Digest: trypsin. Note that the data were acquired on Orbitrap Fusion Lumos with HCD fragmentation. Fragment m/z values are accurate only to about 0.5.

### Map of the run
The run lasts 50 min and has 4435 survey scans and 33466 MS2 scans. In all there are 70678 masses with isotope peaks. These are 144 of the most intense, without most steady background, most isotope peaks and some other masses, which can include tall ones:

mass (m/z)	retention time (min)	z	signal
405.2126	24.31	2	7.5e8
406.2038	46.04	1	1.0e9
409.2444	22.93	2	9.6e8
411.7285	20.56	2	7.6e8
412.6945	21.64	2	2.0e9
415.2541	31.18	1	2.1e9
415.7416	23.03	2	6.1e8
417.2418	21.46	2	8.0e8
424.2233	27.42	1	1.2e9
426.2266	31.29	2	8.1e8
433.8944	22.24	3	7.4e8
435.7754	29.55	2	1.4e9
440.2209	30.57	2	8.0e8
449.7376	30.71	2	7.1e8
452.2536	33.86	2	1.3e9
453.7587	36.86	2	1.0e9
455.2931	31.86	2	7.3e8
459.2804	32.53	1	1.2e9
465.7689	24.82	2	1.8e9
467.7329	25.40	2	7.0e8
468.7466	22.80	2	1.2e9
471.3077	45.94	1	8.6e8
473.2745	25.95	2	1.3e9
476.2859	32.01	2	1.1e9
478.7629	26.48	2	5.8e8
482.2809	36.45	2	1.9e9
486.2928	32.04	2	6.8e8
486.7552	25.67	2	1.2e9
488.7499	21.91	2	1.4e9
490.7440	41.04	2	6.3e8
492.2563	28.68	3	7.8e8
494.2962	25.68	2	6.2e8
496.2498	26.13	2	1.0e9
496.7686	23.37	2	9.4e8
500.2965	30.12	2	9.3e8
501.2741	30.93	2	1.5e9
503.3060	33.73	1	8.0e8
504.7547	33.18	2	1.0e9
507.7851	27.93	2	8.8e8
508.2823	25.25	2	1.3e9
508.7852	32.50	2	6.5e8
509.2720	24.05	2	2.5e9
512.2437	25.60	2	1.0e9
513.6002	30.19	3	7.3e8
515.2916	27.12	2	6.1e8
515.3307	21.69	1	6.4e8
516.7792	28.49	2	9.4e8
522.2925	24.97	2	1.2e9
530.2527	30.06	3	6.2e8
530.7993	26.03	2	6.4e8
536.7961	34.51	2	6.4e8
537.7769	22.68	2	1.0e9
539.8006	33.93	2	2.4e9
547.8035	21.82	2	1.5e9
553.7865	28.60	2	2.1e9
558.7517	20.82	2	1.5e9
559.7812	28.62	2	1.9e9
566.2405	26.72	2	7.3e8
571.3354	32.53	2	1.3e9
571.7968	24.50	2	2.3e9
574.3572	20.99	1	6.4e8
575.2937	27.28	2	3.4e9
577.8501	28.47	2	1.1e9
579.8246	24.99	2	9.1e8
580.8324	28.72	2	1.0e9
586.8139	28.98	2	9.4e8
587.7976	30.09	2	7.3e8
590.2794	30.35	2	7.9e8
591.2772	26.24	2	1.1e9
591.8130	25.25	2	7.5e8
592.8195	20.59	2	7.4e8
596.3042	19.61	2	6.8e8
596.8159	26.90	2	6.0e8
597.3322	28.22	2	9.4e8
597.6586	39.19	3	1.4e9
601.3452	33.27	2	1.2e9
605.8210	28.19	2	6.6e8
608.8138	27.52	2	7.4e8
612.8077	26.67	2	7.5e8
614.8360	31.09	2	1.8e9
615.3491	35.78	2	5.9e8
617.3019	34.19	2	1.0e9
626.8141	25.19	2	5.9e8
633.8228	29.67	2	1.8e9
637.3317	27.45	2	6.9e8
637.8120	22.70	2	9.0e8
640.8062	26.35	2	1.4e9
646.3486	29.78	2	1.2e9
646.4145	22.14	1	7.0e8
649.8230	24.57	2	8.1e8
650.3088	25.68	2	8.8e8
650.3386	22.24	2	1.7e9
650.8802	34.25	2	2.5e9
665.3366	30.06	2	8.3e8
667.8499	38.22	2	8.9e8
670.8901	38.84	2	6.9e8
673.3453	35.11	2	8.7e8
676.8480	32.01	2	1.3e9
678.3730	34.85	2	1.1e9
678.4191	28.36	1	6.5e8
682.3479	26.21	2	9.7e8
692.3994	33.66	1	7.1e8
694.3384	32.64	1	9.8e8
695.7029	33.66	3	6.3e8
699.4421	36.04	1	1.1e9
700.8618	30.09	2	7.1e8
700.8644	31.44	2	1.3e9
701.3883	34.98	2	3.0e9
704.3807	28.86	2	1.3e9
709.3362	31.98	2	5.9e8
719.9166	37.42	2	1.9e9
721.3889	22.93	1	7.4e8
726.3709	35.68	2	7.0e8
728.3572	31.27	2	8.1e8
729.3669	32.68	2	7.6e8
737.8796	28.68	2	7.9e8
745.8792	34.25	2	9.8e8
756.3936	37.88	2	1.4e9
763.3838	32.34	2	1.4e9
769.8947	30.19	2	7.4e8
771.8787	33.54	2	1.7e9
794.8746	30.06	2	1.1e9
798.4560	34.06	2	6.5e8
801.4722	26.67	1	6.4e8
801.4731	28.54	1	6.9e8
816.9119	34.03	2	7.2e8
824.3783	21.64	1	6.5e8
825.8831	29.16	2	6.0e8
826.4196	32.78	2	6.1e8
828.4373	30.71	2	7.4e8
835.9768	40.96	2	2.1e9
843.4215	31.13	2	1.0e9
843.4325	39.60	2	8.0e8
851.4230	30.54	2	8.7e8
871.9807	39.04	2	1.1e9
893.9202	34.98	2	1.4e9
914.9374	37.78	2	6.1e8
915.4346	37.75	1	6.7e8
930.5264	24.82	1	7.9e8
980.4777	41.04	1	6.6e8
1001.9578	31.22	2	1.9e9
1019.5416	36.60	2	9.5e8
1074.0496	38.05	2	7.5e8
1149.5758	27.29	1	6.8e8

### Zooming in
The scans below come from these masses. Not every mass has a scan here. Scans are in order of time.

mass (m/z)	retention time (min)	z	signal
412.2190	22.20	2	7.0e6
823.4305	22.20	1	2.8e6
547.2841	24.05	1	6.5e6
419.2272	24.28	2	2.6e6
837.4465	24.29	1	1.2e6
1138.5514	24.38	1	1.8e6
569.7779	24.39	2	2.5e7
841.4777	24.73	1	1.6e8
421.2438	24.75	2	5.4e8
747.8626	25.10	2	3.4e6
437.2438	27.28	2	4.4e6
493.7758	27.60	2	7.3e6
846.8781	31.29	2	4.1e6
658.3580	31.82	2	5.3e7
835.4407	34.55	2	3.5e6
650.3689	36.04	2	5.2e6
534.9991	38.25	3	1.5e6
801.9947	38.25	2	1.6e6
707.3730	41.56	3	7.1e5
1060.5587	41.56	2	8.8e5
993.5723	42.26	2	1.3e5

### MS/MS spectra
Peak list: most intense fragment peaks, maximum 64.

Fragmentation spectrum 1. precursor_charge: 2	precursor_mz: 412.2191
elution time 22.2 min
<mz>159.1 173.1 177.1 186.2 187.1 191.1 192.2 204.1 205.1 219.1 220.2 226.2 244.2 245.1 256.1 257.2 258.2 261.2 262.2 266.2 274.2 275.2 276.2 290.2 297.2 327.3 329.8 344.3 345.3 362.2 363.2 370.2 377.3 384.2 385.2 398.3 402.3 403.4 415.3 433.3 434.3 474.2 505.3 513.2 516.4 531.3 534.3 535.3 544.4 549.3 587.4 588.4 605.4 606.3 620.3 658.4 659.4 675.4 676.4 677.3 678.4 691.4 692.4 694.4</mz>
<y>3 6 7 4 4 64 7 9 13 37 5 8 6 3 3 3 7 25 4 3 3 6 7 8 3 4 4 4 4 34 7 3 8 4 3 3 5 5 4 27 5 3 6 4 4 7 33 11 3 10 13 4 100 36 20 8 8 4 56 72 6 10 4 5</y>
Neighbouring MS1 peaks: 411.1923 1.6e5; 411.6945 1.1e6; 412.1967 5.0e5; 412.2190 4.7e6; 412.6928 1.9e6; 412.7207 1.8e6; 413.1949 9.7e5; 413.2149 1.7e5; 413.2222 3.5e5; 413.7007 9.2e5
Best hit: FAATATGGK [very strong]
Assigned peaks:
- 186.2: y2-18
- 187.1: y2-17
- 191.1: a2
- 204.1: y2
- 219.1: b2
- 244.2: y3-17
- 261.2: y3
- 290.2: b3
- 344.3: y4-18
- 362.2: y4
- 415.3: y5-18
- 433.3: y5
- 516.4: y6-18
- 534.3: y6
- 535.3: y6+i
- 587.4: y7-18
- 605.4: y7
- 606.3: y7+i
- 620.3: b7
- 658.4: y8-18
- 676.4: y8
- 677.3: b8
- 678.4: b8+i

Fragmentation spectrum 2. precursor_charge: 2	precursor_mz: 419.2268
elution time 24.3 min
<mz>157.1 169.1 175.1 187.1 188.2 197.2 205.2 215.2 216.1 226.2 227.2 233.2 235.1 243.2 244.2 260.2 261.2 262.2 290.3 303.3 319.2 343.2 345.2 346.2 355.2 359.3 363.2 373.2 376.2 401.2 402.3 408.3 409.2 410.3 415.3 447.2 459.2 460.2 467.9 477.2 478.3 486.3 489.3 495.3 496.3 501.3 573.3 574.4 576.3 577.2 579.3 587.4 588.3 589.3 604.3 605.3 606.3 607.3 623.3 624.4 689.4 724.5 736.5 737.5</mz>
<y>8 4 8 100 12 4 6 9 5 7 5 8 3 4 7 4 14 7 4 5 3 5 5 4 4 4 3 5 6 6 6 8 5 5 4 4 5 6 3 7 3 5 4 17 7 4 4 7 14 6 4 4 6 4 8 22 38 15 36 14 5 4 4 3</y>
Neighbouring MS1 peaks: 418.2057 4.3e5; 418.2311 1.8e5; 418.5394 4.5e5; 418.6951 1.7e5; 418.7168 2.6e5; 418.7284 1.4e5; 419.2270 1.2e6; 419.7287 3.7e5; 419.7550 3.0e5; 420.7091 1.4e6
Best hit: TIQSFNK [strong]
Assigned peaks:
- 187.1: a2
- 197.2: b2-18
- 215.2: b2
- 244.2: y2-17
- 261.2: y2
- 343.2: b3
- 408.3: y3
- 477.2: y4-18
- 495.3: y4
- 496.3: y4+i
- 605.3: y5-18
- 606.3: y5-17
- 607.3: y5-17+i
- 623.3: y5
- 624.4: y5+i
- 736.5: y6

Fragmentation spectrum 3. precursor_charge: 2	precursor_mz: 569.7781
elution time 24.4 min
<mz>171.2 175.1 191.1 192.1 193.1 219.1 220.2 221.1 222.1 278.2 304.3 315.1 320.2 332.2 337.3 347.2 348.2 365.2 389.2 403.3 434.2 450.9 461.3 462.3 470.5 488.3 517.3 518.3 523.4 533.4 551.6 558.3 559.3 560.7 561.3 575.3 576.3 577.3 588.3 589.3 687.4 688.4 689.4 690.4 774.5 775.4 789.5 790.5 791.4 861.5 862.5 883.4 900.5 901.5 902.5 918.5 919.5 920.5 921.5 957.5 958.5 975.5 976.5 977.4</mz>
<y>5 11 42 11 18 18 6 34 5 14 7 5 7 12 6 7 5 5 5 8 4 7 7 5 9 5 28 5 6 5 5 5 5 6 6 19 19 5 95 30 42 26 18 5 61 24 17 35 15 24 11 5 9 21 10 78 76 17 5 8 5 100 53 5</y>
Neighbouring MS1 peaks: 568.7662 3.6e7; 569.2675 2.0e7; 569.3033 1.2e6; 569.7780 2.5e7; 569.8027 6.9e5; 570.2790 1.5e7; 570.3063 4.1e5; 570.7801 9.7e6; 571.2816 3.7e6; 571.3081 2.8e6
Best hit: YGGSSVANVER [very strong]
Assigned peaks:
- 175.1: y1
- 193.1: a2
- 221.1: b2
- 278.2: b3
- 304.3: y2
- 337.3: a4
- 347.2: b4-18
- 365.2: b4
- 403.3: y3
- 434.2: b5-18
- 488.3: y10^2
- 517.3: y4
- 518.3: y4+i
- 523.4: a6
- 533.4: b6-18
- 588.3: y5
- 589.3: y5+i
- 687.4: y6
- 774.5: y7
- 775.4: y7+i
- 861.5: y8
- 862.5: y8+i
- 900.5: y9-18
- 901.5: y9-17
- 902.5: y9-17+i
- 918.5: y9
- 957.5: y10-18
- 975.5: y10
- 976.5: y10+i

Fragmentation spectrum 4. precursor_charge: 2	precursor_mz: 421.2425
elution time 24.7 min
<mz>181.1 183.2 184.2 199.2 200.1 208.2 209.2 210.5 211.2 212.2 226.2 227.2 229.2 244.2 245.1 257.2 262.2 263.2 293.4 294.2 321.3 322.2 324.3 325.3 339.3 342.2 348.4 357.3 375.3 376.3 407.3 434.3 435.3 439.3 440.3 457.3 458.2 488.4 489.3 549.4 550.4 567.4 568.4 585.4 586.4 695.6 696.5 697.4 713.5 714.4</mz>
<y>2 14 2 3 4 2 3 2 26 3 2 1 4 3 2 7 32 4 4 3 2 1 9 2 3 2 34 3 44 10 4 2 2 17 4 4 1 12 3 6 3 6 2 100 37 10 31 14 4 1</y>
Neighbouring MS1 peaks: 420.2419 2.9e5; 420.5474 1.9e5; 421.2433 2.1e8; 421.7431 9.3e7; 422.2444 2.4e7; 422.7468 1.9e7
Best hit: GAQPIIDK [very strong]
Assigned peaks:
- 229.2: a3
- 244.2: y2-18
- 257.2: b3
- 262.2: y2
- 293.4: y5^2
- 375.3: y3
- 376.3: y3+i
- 439.3: a5
- 488.4: y4
- 489.3: y4+i
- 567.4: y5-18
- 585.4: y5
- 586.4: y5+i
- 695.6: b7 or y6-18
- 696.5: y6-17
- 697.4: y6-17+i
- 713.5: y6
- 714.4: y6+i

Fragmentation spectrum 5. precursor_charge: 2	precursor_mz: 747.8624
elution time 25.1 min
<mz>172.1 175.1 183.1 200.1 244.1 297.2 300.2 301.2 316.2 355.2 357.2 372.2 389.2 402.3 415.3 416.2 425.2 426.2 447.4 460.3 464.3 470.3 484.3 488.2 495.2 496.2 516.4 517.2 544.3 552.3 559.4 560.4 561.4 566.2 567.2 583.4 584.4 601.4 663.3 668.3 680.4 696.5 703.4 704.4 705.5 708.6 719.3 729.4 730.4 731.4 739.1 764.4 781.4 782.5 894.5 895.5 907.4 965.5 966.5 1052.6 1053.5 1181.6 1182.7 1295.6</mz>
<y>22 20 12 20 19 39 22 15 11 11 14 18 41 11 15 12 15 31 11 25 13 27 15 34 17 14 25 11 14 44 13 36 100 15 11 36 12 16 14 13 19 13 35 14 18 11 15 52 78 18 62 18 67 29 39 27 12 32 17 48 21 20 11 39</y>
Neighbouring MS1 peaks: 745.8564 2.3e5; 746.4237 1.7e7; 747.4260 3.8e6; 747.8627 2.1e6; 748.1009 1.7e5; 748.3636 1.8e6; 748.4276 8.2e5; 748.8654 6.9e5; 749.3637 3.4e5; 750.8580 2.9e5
Best hit: QANESAITQYNQK [very strong]
Assigned peaks:
- 172.1: a2
- 183.1: b2-17
- 200.1: b2
- 297.2: b3-17
- 372.2: y3-17
- 389.2: y3
- 415.3: a4
- 425.2: b4-18
- 426.2: b4-17
- 552.3: y4
- 583.4: b6-18
- 584.4: b6-18+i
- 601.4: b6
- 663.3: y5-17
- 680.4: y5
- 739.1: precursor-18^2
- 764.4: y6-17
- 781.4: y6
- 782.5: y6+i
- 894.5: y7
- 895.5: y7+i
- 965.5: y8
- 966.5: y8+i
- 1052.6: y9
- 1053.5: y9+i
- 1181.6: y10
- 1182.7: y10+i
- 1295.6: y11

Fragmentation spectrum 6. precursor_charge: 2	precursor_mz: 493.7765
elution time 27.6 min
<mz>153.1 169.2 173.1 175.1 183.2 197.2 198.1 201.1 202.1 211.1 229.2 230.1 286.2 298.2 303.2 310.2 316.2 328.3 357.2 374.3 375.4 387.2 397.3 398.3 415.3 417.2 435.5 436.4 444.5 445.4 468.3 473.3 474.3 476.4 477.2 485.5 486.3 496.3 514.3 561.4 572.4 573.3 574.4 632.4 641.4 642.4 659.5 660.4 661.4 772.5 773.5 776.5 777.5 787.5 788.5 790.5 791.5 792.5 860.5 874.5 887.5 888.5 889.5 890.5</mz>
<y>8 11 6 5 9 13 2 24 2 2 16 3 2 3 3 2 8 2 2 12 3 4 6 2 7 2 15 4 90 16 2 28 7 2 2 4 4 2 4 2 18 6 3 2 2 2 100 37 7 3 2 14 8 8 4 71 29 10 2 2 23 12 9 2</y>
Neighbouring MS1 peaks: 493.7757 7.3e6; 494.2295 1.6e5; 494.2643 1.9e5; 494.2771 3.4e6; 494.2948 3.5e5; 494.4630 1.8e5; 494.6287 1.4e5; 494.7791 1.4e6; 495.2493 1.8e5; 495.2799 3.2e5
Best hit: VPMSVVAQR [very strong]
Assigned peaks:
- 169.2: a2
- 175.1: y1
- 197.2: b2
- 286.2: y2-17
- 303.2: y2
- 310.2: b3-18
- 328.3: b3
- 357.2: y3-17
- 374.3: y3
- 375.4: y3+i
- 397.3: b4-18
- 398.3: b4-18+i
- 415.3: b4
- 435.5: y8-18^2
- 444.5: y8^2
- 473.3: y4
- 474.3: y4+i
- 486.3: a5
- 496.3: b5-18
- 514.3: b5
- 572.4: y5
- 573.3: y5+i
- 641.4: y6-18
- 642.4: y6-17
- 659.5: y6
- 660.4: y6+i
- 772.5: y7-18
- 790.5: y7
- 791.5: y7+i
- 887.5: y8
- 888.5: y8+i

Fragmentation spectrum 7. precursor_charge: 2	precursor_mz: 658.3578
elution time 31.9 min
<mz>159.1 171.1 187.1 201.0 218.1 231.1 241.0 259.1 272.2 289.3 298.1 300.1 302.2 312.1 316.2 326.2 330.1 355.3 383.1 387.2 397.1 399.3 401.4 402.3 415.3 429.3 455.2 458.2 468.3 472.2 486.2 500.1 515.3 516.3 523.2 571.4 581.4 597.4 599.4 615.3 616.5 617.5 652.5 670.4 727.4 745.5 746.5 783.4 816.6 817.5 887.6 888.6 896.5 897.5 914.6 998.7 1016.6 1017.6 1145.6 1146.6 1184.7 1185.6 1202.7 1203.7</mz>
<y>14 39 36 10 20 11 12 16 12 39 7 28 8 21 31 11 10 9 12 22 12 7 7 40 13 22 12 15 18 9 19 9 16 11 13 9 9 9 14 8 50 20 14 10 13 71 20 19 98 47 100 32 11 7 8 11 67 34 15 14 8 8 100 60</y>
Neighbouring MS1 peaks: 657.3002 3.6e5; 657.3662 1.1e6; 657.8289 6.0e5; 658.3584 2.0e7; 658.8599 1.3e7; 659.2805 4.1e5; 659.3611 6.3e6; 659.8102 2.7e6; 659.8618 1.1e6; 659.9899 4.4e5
Best hit: IGEEAAETIIAAK [very strong]
Assigned peaks:
- 171.1: b2
- 218.1: y2
- 272.2: a3 or y3-17
- 289.3: y3
- 300.1: b3
- 401.4: a4
- 402.3: y4
- 429.3: b4
- 472.2: a5
- 515.3: y5
- 571.4: b6
- 599.4: y6-17
- 616.5: y6
- 617.5: y6+i
- 727.4: y7-18
- 745.5: y7
- 746.5: y7+i
- 783.4: b8-18
- 816.6: y8
- 817.5: y8+i
- 887.6: y9
- 888.6: y9+i
- 896.5: b9-18
- 897.5: b9-18+i
- 914.6: b9
- 1016.6: y10
- 1017.6: y10+i
- 1145.6: y11
- 1146.6: y11+i
- 1184.7: y12-18
- 1202.7: y12
- 1203.7: y12+i

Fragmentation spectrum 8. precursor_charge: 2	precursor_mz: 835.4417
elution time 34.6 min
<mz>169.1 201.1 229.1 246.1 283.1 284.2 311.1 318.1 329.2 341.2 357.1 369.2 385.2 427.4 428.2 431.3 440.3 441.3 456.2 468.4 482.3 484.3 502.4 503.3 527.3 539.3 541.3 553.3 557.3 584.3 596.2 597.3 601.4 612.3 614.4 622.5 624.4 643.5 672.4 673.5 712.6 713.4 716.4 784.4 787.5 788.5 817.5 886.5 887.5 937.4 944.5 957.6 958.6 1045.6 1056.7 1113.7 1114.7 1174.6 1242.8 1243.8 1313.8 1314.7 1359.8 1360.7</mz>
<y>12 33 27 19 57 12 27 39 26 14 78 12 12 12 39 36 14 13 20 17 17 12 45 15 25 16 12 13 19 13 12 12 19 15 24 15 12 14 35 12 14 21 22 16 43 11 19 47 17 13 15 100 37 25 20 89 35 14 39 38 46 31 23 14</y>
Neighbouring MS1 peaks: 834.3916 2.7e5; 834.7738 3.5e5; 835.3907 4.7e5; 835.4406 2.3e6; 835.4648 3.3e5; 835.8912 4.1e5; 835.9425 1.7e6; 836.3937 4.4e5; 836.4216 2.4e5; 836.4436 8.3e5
Best hit: DLQAEGVAVDAVAIGNK [very strong]
Assigned peaks:
- 201.1: a2
- 229.1: b2
- 318.1: y3
- 329.2: a3
- 357.1: b3
- 428.2: b4
- 431.3: y4
- 484.3: y5-18
- 502.4: y5
- 503.3: y5+i
- 539.3: b5-18
- 557.3: b5
- 584.3: y6-17
- 596.2: b6-18
- 601.4: y6
- 614.4: b6
- 672.4: y7
- 673.5: y7+i
- 713.4: b7
- 784.4: b8
- 787.5: y8
- 788.5: y8+i
- 886.5: y9
- 887.5: y9+i
- 957.6: y10
- 958.6: y10+i
- 1056.7: y11
- 1113.7: y12
- 1114.7: y12+i
- 1242.8: y13
- 1243.8: y13+i
- 1313.8: y14
- 1314.7: y14+i

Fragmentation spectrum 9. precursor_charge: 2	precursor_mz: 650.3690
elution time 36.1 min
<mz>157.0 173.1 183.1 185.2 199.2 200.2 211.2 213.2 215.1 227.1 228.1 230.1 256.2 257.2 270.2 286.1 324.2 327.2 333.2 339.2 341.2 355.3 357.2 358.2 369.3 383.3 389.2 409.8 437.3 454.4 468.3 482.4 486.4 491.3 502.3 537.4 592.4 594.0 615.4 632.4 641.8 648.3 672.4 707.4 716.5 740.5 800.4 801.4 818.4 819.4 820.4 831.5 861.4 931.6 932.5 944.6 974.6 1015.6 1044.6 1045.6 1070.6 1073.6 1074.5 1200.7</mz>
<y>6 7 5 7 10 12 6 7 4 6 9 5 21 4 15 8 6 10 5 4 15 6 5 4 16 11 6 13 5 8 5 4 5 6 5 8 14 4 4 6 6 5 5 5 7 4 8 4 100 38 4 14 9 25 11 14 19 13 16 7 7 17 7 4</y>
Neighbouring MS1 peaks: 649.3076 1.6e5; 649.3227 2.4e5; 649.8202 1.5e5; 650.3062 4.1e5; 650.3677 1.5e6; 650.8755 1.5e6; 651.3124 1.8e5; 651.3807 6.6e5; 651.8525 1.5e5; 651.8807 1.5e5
Best hit: VGVLLPETGTWK [very strong]
Assigned peaks:
- 157.0: b2
- 228.1: a3
- 256.2: b3
- 333.2: y2
- 369.3: b4
- 409.8: y7^2
- 454.4: a5
- 482.4: b5
- 491.3: y4
- 592.4: y5
- 800.4: y7-18
- 818.4: y7
- 819.4: y7+i
- 931.6: y8
- 932.5: y8+i
- 1044.6: y9
- 1045.6: y9+i
- 1200.7: y11

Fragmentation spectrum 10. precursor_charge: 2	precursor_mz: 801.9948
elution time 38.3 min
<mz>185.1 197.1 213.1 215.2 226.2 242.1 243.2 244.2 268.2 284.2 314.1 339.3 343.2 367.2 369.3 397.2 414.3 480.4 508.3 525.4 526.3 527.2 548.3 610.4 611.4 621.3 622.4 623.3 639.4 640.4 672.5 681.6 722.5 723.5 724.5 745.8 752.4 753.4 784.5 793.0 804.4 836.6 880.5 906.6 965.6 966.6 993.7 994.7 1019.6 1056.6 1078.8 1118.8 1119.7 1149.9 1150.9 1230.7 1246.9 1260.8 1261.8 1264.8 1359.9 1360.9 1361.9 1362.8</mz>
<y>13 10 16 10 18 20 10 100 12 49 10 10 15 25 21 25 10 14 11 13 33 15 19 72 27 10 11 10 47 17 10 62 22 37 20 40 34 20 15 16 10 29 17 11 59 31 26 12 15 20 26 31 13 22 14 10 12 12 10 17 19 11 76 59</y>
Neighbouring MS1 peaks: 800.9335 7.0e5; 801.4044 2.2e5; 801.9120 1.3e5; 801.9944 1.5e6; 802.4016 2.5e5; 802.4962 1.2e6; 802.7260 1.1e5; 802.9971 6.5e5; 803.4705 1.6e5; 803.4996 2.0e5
Best hit: IKPDAIEILPGLVPK [very strong]
Assigned peaks:
- 226.2: y2-18
- 242.1: b2
- 244.2: y2
- 339.3: b3
- 343.2: y3
- 508.3: b5-17
- 525.4: b5
- 610.4: y6
- 611.4: y6+i
- 621.3: b6-17
- 681.6: y13^2
- 723.5: y7
- 724.5: y7+i
- 745.8: y14^2
- 793.0: precursor-18^2
- 836.6: y8
- 880.5: b8
- 965.6: y9
- 966.6: y9+i
- 993.7: b9
- 994.7: b9+i
- 1078.8: y10
- 1149.9: y11
- 1150.9: y11+i
- 1260.8: b12
- 1261.8: b12+i
- 1264.8: y12
- 1359.9: b13
- 1360.9: b13+i
- 1361.9: y13
- 1362.8: y13+i

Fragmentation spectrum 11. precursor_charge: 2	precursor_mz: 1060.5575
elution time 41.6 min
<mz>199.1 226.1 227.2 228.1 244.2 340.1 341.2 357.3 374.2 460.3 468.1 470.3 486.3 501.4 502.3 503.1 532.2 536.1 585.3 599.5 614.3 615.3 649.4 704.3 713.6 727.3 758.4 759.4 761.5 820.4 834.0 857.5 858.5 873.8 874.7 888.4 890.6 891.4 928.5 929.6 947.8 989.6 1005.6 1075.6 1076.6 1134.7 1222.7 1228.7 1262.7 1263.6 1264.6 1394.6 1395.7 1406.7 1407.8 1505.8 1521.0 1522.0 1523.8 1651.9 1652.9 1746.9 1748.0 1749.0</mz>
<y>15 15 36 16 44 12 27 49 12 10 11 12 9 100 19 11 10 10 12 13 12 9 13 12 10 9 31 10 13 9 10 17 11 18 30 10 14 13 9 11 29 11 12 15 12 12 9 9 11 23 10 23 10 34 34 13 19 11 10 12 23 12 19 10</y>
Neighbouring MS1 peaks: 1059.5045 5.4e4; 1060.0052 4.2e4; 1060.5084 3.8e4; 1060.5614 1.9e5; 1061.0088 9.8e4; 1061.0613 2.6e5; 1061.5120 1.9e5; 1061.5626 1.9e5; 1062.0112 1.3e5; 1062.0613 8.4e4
Best hit: ILFPENPSFFAVGSIPQEK [very strong]
Assigned peaks:
- 199.1: a2
- 227.2: b2
- 374.2: b3
- 501.4: y4
- 502.3: y4+i
- 614.3: y5
- 758.4: y7
- 759.4: y7+i
- 857.5: y8
- 858.5: y8+i
- 928.5: y9
- 1075.6: y10
- 1076.6: y10+i
- 1222.7: y11
- 1263.6: b11
- 1264.6: b11+i
- 1406.7: y13
- 1407.8: y13+i
- 1746.9: y16

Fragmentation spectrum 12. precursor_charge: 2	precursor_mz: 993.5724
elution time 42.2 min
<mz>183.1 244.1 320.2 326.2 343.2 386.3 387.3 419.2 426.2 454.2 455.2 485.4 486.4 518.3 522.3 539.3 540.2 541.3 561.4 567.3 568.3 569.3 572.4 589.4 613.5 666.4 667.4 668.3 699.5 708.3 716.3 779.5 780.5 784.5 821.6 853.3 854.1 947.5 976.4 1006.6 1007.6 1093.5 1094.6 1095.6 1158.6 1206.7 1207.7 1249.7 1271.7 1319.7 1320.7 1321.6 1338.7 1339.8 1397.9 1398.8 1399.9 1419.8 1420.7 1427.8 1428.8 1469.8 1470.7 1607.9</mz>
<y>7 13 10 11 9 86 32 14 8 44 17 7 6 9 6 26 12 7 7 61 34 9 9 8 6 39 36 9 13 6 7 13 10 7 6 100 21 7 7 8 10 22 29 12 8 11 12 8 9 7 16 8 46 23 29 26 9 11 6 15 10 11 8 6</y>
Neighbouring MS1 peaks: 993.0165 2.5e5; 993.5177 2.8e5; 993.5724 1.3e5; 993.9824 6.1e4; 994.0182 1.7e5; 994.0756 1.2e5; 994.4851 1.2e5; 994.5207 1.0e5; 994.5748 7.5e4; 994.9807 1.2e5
Best hit: PIAPPIPGLSEAQNVLTLR [very weak]
Assigned peaks:
- 183.1: a2
- 485.4: y4-17
- 522.3: y9^2
- 561.4: a6
- 589.4: b6
- 613.5: y11-18^2
- 699.5: y13^2
- 853.3: y16^2
- 1271.7: b13
- 1397.9: y13
- 1398.8: y13+i
- 1607.9: y15

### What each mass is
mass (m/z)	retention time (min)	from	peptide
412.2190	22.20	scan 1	FAATATGGK
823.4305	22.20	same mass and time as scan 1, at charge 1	FAATATGGK
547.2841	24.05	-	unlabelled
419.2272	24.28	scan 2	TIQSFNK
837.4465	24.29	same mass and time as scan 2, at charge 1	TIQSFNK
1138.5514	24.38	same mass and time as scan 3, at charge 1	YGGSSVANVER
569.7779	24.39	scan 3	YGGSSVANVER
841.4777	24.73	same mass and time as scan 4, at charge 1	GAQPIIDK
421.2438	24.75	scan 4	GAQPIIDK
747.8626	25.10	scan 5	QANESAITQYNQK
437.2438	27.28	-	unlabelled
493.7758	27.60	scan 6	VPMSVVAQR
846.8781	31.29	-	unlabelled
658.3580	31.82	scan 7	IGEEAAETIIAAK
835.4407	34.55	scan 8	DLQAEGVAVDAVAIGNK
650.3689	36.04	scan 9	VGVLLPETGTWK
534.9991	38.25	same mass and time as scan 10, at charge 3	IKPDAIEILPGLVPK
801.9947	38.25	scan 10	IKPDAIEILPGLVPK
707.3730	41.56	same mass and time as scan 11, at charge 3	ILFPENPSFFAVGSIPQEK
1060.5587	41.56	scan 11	ILFPENPSFFAVGSIPQEK
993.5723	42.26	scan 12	PIAPPIPGLSEAQNVLTLR (only a guess)